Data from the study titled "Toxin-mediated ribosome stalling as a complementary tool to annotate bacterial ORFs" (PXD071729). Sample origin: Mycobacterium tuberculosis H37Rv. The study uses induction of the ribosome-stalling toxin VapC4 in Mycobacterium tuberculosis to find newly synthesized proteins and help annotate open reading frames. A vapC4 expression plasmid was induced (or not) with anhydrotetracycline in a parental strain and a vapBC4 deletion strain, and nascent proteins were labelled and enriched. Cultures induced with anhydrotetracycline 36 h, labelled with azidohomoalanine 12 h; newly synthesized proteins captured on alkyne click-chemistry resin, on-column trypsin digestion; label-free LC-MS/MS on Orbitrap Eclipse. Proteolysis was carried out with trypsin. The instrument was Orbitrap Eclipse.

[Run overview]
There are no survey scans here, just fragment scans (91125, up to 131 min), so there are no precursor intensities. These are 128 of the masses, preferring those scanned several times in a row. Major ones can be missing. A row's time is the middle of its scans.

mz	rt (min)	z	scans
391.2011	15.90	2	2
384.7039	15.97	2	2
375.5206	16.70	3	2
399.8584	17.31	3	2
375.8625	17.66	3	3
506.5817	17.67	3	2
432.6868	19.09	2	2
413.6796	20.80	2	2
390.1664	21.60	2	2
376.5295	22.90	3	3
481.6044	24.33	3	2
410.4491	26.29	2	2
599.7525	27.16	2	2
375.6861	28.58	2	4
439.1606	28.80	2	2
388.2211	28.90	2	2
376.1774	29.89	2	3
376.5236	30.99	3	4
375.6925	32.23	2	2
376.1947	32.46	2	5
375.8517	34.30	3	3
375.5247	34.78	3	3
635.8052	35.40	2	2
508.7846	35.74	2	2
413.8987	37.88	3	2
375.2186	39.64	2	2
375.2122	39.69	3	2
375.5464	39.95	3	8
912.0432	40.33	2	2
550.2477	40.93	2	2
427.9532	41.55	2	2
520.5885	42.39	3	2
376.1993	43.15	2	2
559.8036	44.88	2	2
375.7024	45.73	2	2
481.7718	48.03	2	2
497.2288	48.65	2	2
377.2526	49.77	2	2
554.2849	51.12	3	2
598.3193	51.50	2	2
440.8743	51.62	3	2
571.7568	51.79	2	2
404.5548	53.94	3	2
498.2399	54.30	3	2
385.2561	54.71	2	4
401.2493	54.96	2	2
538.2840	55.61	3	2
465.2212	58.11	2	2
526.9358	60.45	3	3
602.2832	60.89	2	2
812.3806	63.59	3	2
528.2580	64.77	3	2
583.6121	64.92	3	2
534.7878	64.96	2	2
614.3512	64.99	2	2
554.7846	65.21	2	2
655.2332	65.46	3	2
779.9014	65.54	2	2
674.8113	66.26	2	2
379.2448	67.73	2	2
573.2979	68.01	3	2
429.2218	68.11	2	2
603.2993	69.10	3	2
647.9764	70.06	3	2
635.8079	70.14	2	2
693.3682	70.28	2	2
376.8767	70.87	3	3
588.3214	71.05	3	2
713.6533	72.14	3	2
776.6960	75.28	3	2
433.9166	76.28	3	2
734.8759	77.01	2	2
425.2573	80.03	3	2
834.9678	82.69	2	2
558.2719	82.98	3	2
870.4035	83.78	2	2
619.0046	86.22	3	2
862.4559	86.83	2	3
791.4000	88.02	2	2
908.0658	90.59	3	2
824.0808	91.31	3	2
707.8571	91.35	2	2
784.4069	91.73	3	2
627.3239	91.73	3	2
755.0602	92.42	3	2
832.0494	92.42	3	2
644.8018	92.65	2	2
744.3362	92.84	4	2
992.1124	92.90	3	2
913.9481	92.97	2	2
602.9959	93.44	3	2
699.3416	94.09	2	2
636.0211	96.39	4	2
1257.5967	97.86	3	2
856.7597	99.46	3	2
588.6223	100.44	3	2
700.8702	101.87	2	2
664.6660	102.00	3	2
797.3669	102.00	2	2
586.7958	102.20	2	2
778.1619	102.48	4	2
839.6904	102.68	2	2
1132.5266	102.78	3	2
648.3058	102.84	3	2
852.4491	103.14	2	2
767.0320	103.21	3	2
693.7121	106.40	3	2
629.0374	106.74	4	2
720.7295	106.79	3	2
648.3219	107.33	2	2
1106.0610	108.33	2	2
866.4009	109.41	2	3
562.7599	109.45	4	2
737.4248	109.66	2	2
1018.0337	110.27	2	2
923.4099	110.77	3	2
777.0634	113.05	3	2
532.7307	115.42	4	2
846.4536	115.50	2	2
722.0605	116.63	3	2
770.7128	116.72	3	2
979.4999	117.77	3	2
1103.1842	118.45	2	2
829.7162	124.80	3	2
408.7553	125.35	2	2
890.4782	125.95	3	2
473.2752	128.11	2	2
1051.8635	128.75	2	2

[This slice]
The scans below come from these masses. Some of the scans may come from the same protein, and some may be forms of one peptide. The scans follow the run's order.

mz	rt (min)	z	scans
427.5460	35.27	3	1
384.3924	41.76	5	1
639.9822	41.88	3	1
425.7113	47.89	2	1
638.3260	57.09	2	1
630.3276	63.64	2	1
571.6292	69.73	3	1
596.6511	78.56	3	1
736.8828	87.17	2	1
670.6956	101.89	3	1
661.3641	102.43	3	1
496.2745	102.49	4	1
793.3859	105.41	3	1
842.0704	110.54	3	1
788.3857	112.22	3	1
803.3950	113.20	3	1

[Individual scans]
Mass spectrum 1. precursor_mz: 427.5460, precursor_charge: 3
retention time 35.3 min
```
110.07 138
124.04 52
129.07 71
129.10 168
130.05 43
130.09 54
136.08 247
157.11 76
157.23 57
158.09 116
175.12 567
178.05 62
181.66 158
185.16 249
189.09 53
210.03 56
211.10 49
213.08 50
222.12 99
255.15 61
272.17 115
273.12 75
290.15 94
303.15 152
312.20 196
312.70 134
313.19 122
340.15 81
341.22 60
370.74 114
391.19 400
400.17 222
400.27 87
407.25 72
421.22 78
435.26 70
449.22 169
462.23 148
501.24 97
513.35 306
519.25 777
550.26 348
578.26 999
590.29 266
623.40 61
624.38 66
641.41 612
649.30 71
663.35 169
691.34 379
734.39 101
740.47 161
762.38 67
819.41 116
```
Best match: YREELAGATDR - confident
From: Putative envelope-preserving system protein Rv2743c (Rv2743c, I6YA50)
Peak identities: {"129.07": "internal AG", "136.08": "Imm-Y", "157.11": "y1-H2O", "158.09": "y1-NH3", "175.12": "y1", "273.12": "y2-NH3", "290.15": "y2", "303.15": "b2-NH3", "391.19": "y3", "421.22": "a3", "449.22": "b3", "462.23": "y4", "501.24": "y5-H2O", "519.25": "y5", "550.26": "a4", "578.26": "b4", "590.29": "y6", "663.35": "a5", "691.34": "b5", "734.39": "a6", "762.38": "b6", "819.41": "b7"}

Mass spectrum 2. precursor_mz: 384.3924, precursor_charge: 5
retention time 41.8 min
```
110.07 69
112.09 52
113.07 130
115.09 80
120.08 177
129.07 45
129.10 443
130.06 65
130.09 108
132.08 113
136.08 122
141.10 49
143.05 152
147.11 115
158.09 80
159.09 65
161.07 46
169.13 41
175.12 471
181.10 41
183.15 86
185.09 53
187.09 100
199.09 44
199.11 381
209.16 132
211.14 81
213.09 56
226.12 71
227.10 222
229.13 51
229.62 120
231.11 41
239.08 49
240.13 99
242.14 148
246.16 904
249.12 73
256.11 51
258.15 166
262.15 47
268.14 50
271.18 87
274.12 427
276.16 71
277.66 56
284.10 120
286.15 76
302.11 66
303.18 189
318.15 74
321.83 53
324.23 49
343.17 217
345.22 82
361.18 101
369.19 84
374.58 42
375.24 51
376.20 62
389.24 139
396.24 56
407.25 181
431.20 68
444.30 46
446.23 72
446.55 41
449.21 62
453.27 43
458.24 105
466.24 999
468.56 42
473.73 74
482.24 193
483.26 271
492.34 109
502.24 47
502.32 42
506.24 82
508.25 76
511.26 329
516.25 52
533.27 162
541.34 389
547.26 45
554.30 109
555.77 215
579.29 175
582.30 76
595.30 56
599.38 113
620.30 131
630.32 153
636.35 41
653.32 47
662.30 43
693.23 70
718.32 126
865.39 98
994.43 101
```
Best match: GERPAAPEFPDRHPDAR - confident
From: 3-hydroxyacyl-thioester dehydratase Y (htdY, I6YBZ8)
Peak identities: {"110.07": "Imm-H", "112.09": "Imm-R-NH3", "120.08": "Imm-F", "158.09": "y1-NH3", "175.12": "y1", "181.10": "y3²⁺", "229.13": "y2-NH3", "229.62": "y4²⁺", "240.13": "internal PAA", "246.16": "y2", "321.83": "y8³⁺", "343.17": "b3", "361.18": "y3", "369.19": "internal PDR", "376.20": "y6²⁺", "396.24": "internal RPAA", "458.24": "y4", "473.73": "y8-NH3²⁺", "482.24": "y8²⁺", "483.26": "a5", "506.24": "internal PDRH", "511.26": "b5", "547.26": "y9-NH3²⁺", "554.30": "a6", "555.77": "y9²⁺", "582.30": "b6", "595.30": "y5", "620.30": "y10²⁺", "653.32": "b12-H2O²⁺", "718.32": "internal PDRHPD"}

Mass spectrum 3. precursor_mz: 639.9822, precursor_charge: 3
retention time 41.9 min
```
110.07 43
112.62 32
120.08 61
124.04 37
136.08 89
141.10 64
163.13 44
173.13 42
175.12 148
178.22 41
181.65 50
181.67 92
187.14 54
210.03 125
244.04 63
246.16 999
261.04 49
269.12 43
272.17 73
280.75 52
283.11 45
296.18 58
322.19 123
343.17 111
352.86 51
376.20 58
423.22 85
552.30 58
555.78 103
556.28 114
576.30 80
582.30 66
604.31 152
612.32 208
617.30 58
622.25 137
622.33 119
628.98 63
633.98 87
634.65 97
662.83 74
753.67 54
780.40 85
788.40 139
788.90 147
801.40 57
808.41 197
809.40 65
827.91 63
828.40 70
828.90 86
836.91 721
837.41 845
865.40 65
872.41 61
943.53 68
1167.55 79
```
The same neutral mass as scan 2, in a different charge state and at about the same time. Shared peaks include scan 2's b3, b6, y1, y2, y6²⁺ and y9²⁺.
Best match: GERPAAPEFPDRHPDAR - fairly confident
From: 3-hydroxyacyl-thioester dehydratase Y (htdY, I6YBZ8)
Peak identities: {"110.07": "Imm-H", "120.08": "Imm-F", "175.12": "y1", "246.16": "y2", "343.17": "b3", "376.20": "y6²⁺", "555.78": "y9²⁺", "556.28": "y9²⁺ iso1", "582.30": "b6", "633.98": "parent-H2O³⁺", "788.40": "y14²⁺", "788.90": "y14²⁺ iso1", "808.41": "b8", "836.91": "b15²⁺", "837.41": "b15²⁺ iso1", "872.41": "b16²⁺", "1167.55": "b11"}

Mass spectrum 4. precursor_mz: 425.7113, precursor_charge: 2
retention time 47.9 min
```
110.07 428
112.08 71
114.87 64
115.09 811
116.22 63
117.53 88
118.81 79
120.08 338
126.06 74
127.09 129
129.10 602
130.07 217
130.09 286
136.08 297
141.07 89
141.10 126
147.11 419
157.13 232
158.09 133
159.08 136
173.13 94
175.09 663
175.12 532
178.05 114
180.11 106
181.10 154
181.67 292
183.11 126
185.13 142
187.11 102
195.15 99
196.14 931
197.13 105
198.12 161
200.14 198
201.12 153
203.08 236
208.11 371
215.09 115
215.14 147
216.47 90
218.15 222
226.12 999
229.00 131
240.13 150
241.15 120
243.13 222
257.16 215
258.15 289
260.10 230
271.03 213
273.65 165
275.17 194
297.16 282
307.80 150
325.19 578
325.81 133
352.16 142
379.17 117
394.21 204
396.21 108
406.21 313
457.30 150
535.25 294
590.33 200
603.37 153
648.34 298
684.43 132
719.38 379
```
Best match: MALEMQK - confident
From: Membrane protein insertase YidC (yidC, P9WIT5)
Peak identities: {"129.10": "y1-H2O", "130.09": "y1-NH3", "147.11": "y1", "175.09": "a2", "203.08": "b2", "257.16": "y2-H2O", "258.15": "y2-NH3", "275.17": "y2", "406.21": "y3", "535.25": "y4", "648.34": "y5", "719.38": "y6"}

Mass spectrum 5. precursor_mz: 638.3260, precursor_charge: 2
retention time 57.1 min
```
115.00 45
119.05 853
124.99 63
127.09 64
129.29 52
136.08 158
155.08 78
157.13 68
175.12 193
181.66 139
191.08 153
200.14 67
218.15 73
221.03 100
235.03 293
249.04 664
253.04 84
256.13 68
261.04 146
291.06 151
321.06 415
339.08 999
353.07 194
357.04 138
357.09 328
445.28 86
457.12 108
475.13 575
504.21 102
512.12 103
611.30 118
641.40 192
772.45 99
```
Best match: M(+15.99)AGEVMPVVQAK - leaning; MAGEVM(+15.99)PVVQAK - doubtful
Same sequence; the site is what is uncertain.
From: Helix-turn-helix domain-containing protein (Rv2516c, I6YDM0)
Peak identities (top candidate): {"155.08": "b2-CH4SO", "191.08": "a2", "200.14": "y2-H2O", "218.15": "y2", "445.28": "y4", "504.21": "b5", "641.40": "y6", "772.45": "y7"}

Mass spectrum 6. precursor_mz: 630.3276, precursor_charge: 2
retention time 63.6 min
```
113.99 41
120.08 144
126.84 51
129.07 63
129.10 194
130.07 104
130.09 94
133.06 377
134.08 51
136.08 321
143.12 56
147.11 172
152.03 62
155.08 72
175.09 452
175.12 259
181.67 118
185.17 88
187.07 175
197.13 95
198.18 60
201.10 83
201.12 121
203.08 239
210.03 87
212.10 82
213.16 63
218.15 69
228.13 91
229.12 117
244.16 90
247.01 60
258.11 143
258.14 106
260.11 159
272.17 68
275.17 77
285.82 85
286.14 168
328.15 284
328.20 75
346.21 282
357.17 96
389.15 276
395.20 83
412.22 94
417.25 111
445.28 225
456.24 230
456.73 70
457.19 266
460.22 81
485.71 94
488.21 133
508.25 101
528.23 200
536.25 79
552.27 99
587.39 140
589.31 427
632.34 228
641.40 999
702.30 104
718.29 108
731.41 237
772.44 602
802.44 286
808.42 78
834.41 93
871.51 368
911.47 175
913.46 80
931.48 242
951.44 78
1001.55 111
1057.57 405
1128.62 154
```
Best match: MAGEVMPVVQAK - confident
From: Helix-turn-helix domain-containing protein (Rv2516c, I6YDM0)
Peak identities: {"129.10": "y1-H2O", "130.09": "y1-NH3", "147.11": "y1", "175.09": "a2", "201.12": "y2-NH3", "203.08": "b2", "218.15": "y2", "258.11": "internal AGE", "260.11": "b3", "286.14": "internal GEV", "328.20": "y3-H2O", "346.21": "y3", "357.17": "internal AGEV", "389.15": "b4", "445.28": "y4", "460.22": "a5", "488.21": "b5", "641.40": "y6", "772.44": "y7", "871.51": "y8", "1057.57": "y10", "1128.62": "y11"}

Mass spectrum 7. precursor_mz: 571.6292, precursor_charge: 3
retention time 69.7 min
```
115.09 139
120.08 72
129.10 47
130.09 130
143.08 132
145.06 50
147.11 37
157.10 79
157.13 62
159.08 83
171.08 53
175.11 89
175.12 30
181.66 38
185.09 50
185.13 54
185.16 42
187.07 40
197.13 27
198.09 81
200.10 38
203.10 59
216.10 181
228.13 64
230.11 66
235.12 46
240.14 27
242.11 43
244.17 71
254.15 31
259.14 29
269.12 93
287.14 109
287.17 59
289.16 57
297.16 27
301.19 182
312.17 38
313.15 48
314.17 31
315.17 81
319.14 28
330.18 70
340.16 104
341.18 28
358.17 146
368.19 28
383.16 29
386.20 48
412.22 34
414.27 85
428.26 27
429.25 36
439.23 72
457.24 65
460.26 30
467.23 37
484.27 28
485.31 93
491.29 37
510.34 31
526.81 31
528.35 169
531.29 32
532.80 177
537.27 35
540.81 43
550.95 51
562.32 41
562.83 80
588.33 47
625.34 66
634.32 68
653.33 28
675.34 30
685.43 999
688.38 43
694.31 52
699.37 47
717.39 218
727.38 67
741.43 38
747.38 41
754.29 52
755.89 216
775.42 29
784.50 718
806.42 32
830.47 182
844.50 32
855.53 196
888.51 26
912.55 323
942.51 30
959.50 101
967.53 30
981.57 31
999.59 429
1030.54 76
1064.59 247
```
Best match: TTGGFGQPHLSVIENR - confident
From: Membrane protein insertase YidC (yidC, P9WIT5)
Peak identities: {"120.08": "Imm-F", "175.11": "a2", "175.12": "y1", "185.09": "b2-H2O", "203.10": "b2", "242.11": "b3-H2O", "289.16": "y2", "484.27": "y8²⁺", "531.29": "y4", "532.80": "y9²⁺", "625.34": "y11²⁺", "699.37": "y6-H2O", "717.39": "y6", "727.38": "y13²⁺", "747.38": "y14-NH3²⁺", "755.89": "y14²⁺", "806.42": "y15²⁺", "830.47": "y7", "967.53": "y8", "1064.59": "y9"}
Another precursor seems to contribute: AASGAVLSALGPK, 2+, precursor 571.33. Ions: b2 143.08, y1 147.11, b3 230.11, y2 244.17, b4 287.14, y3 301.19, b5 358.17, y4 414.27, b6 457.24, y5 485.31, y7 685.43, y8 784.50, y9 855.53, y10 912.55, y11 999.59

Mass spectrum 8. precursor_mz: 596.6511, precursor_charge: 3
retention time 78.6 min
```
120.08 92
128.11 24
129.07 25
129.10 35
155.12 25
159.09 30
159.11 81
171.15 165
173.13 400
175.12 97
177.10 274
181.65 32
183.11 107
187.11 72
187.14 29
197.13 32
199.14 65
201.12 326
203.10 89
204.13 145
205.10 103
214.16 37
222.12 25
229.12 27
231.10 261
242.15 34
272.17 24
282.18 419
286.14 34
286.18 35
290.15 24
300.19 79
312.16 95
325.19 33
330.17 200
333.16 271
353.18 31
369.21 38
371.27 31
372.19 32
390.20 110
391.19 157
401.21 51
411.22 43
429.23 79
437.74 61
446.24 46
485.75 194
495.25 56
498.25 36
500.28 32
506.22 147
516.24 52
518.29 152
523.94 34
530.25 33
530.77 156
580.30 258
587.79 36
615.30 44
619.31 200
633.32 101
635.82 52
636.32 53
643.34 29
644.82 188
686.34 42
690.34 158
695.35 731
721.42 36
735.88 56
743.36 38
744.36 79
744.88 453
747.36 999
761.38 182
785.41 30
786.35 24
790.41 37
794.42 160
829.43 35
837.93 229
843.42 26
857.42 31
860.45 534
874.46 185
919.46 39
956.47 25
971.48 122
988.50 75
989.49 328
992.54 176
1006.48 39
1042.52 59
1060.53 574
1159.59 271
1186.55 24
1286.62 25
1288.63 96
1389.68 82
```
Best match: LSVVTEVADIQDKGEGK - confident
From: 3-hydroxyacyl-thioester dehydratase Y (htdY, I6YBZ8)
Peak identities: {"129.10": "y1-H2O", "171.15": "internal VV-CO", "173.13": "a2", "183.11": "b2-H2O", "187.11": "y2-NH3", "199.14": "internal VV", "201.12": "b2", "203.10": "internal TE-CO", "204.13": "y2", "214.16": "internal IQ-CO", "229.12": "internal EV", "231.10": "internal TE", "242.15": "internal IQ", "282.18": "b3-H2O", "286.14": "internal VAD", "286.18": "internal SVV", "300.19": "b3", "312.16": "internal VTE-H2O", "330.17": "internal VTE", "372.19": "y4-H2O", "390.20": "y4", "429.23": "internal VVTE", "437.74": "y8²⁺", "495.25": "y9²⁺", "518.29": "y5", "530.77": "y10²⁺", "580.30": "y11²⁺", "633.32": "y6", "635.82": "y12-H2O²⁺", "636.32": "y12-H2O²⁺ iso1", "644.82": "y12²⁺", "686.34": "y13-H2O²⁺", "695.35": "y13²⁺", "735.88": "y14-H2O²⁺", "743.36": "y7-H2O", "744.36": "y7-NH3", "744.88": "y14²⁺", "761.38": "y7", "785.41": "y15-H2O²⁺", "794.42": "y15²⁺", "829.43": "y16-NH3²⁺", "837.93": "y16²⁺", "874.46": "y8", "971.48": "y9-H2O", "989.49": "y9", "1042.52": "y10-H2O", "1060.53": "y10", "1159.59": "y11", "1288.63": "y12", "1389.68": "y13"}

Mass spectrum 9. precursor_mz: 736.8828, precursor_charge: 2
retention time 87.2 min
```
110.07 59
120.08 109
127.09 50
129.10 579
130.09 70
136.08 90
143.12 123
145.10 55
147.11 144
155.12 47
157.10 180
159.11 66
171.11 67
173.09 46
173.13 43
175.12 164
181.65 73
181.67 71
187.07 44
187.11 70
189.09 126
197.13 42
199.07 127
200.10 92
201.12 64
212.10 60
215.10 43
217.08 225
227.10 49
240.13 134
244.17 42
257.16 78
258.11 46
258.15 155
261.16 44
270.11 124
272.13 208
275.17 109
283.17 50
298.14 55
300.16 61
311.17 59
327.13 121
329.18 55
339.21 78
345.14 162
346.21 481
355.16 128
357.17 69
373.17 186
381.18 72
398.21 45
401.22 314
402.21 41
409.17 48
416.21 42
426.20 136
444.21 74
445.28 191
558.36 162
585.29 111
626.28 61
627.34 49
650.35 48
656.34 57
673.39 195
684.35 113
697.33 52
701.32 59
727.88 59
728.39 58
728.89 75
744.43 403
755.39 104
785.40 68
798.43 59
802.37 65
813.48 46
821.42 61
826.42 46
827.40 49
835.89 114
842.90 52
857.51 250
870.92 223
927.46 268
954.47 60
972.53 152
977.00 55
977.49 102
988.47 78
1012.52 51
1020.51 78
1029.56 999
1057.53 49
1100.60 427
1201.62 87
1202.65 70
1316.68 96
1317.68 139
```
Best match: GVDTAGDLADLVAQK - confident
From: Putative envelope-preserving system protein Rv2743c (Rv2743c, I6YA50)
Peak identities: {"129.10": "a2", "130.09": "y1-NH3", "145.10": "internal TA-CO", "147.11": "y1", "157.10": "b2", "173.09": "internal TA", "187.07": "internal AD", "187.11": "internal VD-CO", "189.09": "internal DT-CO", "199.07": "internal DT-H2O", "200.10": "internal AQ", "215.10": "internal VD", "217.08": "internal DT", "257.16": "y2-H2O", "258.15": "y2-NH3", "272.13": "b3", "275.17": "y2", "300.16": "internal DLA", "329.18": "y3-NH3", "345.14": "internal DTAG", "346.21": "y3", "355.16": "b4-H2O", "357.17": "internal AGDL", "373.17": "b4", "416.21": "a5", "426.20": "b5-H2O", "444.21": "b5", "445.28": "y4", "558.36": "y5", "673.39": "y6", "727.88": "parent-H2O²⁺", "744.43": "y7", "857.51": "y8", "972.53": "y9", "1029.56": "y10", "1100.60": "y11", "1316.68": "y13", "1317.68": "y13 iso1"}
Another precursor seems to contribute: GISVLGDRPPMVSVTNADPER, 3+, precursor 737.38. Ions: b2 171.11, y1 175.12, y3 401.22, y6 701.32, y7 802.37, y9 988.47

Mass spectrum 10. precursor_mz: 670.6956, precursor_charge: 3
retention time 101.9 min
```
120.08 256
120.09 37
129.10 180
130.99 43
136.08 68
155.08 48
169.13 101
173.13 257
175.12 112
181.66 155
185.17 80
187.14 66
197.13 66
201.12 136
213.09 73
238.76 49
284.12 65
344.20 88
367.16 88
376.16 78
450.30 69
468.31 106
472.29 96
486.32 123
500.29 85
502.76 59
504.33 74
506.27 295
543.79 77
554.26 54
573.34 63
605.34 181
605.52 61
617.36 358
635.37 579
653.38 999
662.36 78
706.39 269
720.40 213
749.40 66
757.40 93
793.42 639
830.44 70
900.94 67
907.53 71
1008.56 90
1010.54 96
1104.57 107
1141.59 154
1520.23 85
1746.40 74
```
Best match: FTKPVFPGETLSTVIW(+31.99)R - fairly confident
From: 3-hydroxyacyl-thioester dehydratase Y (htdY, I6YBZ8)
Peak identities: {"120.08": "Imm-F", "175.12": "y1", "284.12": "internal PGE", "344.20": "internal PVF", "376.16": "y2-NH3", "506.27": "y3", "543.79": "b10-H2O²⁺", "573.34": "b5", "605.34": "y4", "706.39": "y5", "720.40": "b6", "793.42": "y6", "1104.57": "b10"}

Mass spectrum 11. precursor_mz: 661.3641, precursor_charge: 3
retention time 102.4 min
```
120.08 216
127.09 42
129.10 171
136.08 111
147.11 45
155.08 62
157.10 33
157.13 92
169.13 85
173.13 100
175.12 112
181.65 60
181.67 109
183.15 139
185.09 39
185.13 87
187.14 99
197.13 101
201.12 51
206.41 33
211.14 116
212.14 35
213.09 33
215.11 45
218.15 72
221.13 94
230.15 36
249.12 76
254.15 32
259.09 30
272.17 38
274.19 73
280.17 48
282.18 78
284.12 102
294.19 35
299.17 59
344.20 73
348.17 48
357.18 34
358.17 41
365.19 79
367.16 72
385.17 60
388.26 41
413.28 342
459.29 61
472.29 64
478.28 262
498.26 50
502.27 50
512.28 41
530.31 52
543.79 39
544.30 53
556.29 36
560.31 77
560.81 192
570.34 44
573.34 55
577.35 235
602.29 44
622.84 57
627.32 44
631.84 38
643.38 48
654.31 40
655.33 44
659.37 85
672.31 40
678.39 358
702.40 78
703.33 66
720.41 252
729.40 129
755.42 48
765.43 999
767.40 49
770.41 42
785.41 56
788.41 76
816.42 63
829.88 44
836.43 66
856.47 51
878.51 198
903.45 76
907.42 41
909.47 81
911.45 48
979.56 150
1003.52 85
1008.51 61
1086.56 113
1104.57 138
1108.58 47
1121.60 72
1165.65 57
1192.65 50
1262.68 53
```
Against scan 10, this peptide measures about 27.99 Da lighter. Shared peaks include that scan's b5, b6, b10 and y1. Moved by the same mass: scan 10's y3 to 478.28, y4 to 577.35, y5 to 678.39, y6 to 765.43.
Best match: FTKPVFPGETLSTVIW(+3.99)R - fairly confident
From: 3-hydroxyacyl-thioester dehydratase Y (htdY, I6YBZ8)
Peak identities: {"120.08": "Imm-F", "127.09": "internal PG-CO", "155.08": "internal PG", "169.13": "internal PV-CO", "173.13": "internal LS-CO", "175.12": "y1", "197.13": "internal PV", "201.12": "internal LS", "221.13": "a2", "230.15": "internal TK", "249.12": "b2", "284.12": "internal PGE", "344.20": "internal PVF", "348.17": "y2-NH3", "365.19": "y2", "385.17": "internal PGET", "472.29": "internal KPVF", "478.28": "y3", "502.27": "b9²⁺", "543.79": "b10-H2O²⁺", "544.30": "b10-H2O²⁺ iso1", "560.31": "y4-NH3", "573.34": "b5", "577.35": "y4", "622.84": "y11-H2O²⁺", "631.84": "y11²⁺", "678.39": "y5", "702.40": "b6-H2O", "720.41": "b6", "765.43": "y6", "856.47": "b8-H2O", "878.51": "y7", "979.56": "y8", "1003.52": "b9", "1086.56": "b10-H2O", "1104.57": "b10", "1262.68": "y11"}

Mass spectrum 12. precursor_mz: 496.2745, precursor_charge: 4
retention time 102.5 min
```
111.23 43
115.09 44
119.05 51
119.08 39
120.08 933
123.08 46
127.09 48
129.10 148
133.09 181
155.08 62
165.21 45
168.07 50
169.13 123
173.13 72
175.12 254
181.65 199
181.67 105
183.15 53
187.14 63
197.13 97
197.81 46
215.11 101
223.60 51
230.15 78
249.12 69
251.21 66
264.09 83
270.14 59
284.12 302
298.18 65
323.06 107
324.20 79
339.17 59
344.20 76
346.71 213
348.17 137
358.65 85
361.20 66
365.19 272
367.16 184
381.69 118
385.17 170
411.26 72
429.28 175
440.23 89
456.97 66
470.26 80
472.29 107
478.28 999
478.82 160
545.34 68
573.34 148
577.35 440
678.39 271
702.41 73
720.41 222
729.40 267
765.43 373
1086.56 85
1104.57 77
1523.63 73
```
The same neutral mass as scan 11, in a different charge state and at about the same time. Shared peaks include scan 11's b6, b10, y1, y2, y3, y4, y5 and y6.
Best match: FTKPVFPGETLSTVIW(+3.99)R - fairly confident
From: 3-hydroxyacyl-thioester dehydratase Y (htdY, I6YBZ8)
Peak identities: {"120.08": "Imm-F", "127.09": "internal PG-CO", "155.08": "internal PG", "169.13": "internal PV-CO", "175.12": "y1", "197.13": "internal PV", "230.15": "internal TK", "249.12": "b2", "284.12": "internal PGE", "344.20": "internal PVF", "348.17": "y2-NH3", "365.19": "y2", "385.17": "internal PGET", "472.29": "internal KPVF", "478.28": "y3", "545.34": "a5", "573.34": "b5", "577.35": "y4", "678.39": "y5", "702.41": "b6-H2O", "720.41": "b6", "765.43": "y6", "1086.56": "b10-H2O", "1104.57": "b10"}

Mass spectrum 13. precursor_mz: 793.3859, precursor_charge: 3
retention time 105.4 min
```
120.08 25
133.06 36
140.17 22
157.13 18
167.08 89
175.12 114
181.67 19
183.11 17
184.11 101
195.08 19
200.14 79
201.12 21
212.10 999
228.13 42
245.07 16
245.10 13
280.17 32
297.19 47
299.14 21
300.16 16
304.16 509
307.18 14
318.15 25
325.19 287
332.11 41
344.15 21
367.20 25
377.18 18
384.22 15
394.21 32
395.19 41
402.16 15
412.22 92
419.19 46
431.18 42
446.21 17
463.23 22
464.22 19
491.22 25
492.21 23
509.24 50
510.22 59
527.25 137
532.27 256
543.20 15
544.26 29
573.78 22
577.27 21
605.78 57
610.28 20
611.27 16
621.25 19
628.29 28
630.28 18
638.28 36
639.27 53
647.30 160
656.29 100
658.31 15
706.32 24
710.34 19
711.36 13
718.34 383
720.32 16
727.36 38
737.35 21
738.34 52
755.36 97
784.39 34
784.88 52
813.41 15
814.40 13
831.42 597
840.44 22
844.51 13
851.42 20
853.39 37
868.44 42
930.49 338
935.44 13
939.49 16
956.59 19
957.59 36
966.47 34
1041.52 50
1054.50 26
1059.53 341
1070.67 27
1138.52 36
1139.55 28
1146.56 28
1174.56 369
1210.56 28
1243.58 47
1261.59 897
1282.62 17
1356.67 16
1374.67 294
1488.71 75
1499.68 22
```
Best match: AIDPNSIGAVTEPM(+15.99)LFEWTDR - fairly confident
From: 3-hydroxyacyl-thioester dehydratase Y (htdY, I6YBZ8)
Peak identities: {"120.08": "Imm-F", "157.13": "a2", "175.12": "y1", "300.16": "b3", "573.78": "y9-CH4SO²⁺", "577.27": "y4", "605.78": "y9²⁺", "706.32": "y5", "711.36": "b7", "853.39": "y6", "966.47": "y7", "1146.56": "y9-CH4SO", "1210.56": "y9"}

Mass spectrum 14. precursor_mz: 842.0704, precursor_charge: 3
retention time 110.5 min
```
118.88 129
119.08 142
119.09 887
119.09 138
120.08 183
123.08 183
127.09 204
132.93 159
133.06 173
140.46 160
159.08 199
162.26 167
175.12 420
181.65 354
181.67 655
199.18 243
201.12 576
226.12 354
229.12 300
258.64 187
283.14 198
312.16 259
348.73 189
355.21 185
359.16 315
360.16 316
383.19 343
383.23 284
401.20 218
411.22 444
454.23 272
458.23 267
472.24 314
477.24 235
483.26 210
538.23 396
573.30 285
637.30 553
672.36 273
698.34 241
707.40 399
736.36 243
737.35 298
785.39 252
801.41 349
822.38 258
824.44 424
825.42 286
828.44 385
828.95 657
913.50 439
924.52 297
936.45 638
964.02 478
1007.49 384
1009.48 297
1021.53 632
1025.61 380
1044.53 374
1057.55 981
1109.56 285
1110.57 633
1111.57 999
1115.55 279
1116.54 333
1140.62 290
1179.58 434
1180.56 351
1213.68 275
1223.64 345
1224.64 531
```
Best match: DLTAAANQTSAAMVATAAEVVSM(+15.99)ER - confident
From: Putative envelope-preserving system protein Rv2743c (Rv2743c, I6YA50)
Peak identities: {"175.12": "y1", "201.12": "a2", "229.12": "b2", "312.16": "b3-H2O", "383.19": "b4-H2O", "401.20": "b4", "454.23": "b5-H2O", "472.24": "b5", "538.23": "y4", "573.30": "y5-CH4SO", "637.30": "y5", "736.36": "y6", "785.39": "b8", "801.41": "y7-CH4SO", "936.45": "y8", "1007.49": "y9", "1044.53": "y10-CH4SO", "1115.55": "b12", "1179.58": "y11"}

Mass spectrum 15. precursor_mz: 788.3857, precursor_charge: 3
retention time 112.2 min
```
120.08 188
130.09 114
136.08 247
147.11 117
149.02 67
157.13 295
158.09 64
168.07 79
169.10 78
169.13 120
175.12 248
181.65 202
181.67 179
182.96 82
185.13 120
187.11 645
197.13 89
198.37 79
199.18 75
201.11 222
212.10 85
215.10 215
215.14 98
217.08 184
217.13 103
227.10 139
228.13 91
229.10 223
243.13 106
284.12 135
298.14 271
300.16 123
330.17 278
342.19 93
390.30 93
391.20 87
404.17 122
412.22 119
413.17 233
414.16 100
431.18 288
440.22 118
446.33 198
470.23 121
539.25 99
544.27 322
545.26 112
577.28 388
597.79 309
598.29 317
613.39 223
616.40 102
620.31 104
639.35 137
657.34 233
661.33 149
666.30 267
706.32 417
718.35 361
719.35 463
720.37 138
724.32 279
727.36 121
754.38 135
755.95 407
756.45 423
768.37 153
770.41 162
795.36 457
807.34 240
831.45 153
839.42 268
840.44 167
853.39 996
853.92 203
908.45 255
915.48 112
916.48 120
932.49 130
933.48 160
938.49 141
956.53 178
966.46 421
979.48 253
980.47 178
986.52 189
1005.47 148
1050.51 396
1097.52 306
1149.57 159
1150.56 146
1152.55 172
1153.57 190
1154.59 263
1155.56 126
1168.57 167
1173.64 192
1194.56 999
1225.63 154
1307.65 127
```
Best match: AIDPNSIGAVTEPMLFEWTDR via the M+1 peak - confident
From: 3-hydroxyacyl-thioester dehydratase Y (htdY, I6YBZ8)
Peak identities: {"120.08": "Imm-F", "157.13": "a2", "175.12": "y1", "185.13": "b2", "228.13": "internal GAV", "300.16": "b3", "330.17": "internal VTE", "391.20": "y3", "412.22": "internal PNSI", "414.16": "internal DPNS", "440.22": "internal IDPN", "577.28": "y4", "597.79": "y9²⁺", "598.29": "b6", "706.32": "y5", "768.37": "b8", "839.42": "b9", "853.39": "y6", "938.49": "b10", "966.46": "y7", "1097.52": "y8", "1150.56": "b12-H2O", "1168.57": "b12", "1194.56": "y9"}

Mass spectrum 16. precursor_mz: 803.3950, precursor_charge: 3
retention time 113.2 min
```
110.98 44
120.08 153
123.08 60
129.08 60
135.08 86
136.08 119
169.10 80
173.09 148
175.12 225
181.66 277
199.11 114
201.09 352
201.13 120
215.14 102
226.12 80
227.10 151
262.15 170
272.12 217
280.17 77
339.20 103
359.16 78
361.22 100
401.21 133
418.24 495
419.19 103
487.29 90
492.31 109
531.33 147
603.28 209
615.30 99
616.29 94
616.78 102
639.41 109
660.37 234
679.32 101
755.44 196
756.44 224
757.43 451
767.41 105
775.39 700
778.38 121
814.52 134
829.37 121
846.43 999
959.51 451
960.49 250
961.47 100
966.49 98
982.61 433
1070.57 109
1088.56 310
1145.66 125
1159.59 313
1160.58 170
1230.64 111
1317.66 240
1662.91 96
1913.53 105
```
Best match: AEAFTTPELMSAAEIADELGVSR - confident
From: Helix-turn-helix domain-containing protein (Rv2516c, I6YDM0)
Peak identities: {"120.08": "Imm-F", "173.09": "a2", "175.12": "y1", "199.11": "internal TP", "201.09": "b2", "227.10": "internal PE", "262.15": "y2", "272.12": "b3", "359.16": "internal SAAE", "361.22": "y3", "401.21": "y4-NH3", "418.24": "y4", "419.19": "b4", "531.33": "y5", "603.28": "b6-H2O", "660.37": "y6", "775.39": "y7", "829.37": "b8-H2O", "846.43": "y8", "959.51": "y9", "1088.56": "y10", "1159.59": "y11", "1230.64": "y12", "1317.66": "y13"}

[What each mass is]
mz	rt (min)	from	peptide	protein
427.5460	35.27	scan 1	YREELAGATDR	Rv2743c
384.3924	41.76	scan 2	GERPAAPEFPDRHPDAR	htdY
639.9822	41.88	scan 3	GERPAAPEFPDRHPDAR	htdY
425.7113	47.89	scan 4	MALEMQK	yidC
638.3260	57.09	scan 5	M(+15.99)AGEVMPVVQAK (site uncertain)	Helix-turn-helix domain-containing protein (I6YDM0)
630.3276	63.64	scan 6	MAGEVMPVVQAK	Helix-turn-helix domain-containing protein (I6YDM0)
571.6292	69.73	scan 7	TTGGFGQPHLSVIENR	yidC
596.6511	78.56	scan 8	LSVVTEVADIQDKGEGK	htdY
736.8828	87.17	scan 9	GVDTAGDLADLVAQK	Rv2743c
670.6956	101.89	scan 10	FTKPVFPGETLSTVIW(+31.99)R	htdY
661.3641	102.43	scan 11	FTKPVFPGETLSTVIW(+3.99)R	htdY
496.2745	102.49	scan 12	FTKPVFPGETLSTVIW(+3.99)R	htdY
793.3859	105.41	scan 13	AIDPNSIGAVTEPM(+15.99)LFEWTDR	htdY
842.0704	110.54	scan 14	DLTAAANQTSAAMVATAAEVVSM(+15.99)ER	Rv2743c
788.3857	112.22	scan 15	AIDPNSIGAVTEPMLFEWTDR via the M+1 peak	htdY
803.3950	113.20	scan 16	AEAFTTPELMSAAEIADELGVSR	Helix-turn-helix domain-containing protein (I6YDM0)

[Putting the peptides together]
- Scans 1, 9 and 14: 3 peptides of Putative envelope-preserving system protein Rv2743c (Rv2743c, I6YA50). These scans cover residues 18-32, 162-186 and 243-253 of its 270 residues.
- Scans 2, 3, 8, 10, 11, 12, 13 and 15: 4 peptides of 3-hydroxyacyl-thioester dehydratase Y (htdY, I6YBZ8). These scans cover residues 2-22, 97-113, 152-168 and 240-256 of its 290 residues.
- Scans 4 and 7: 2 peptides of Membrane protein insertase YidC (yidC, P9WIT5). These scans cover residues 90-96 and 132-147 of its 366 residues.
- Scans 5, 6 and 16: 2 peptides of Helix-turn-helix domain-containing protein (Rv2516c, I6YDM0). These scans cover residues 61-72 and 89-111 of its 267 residues.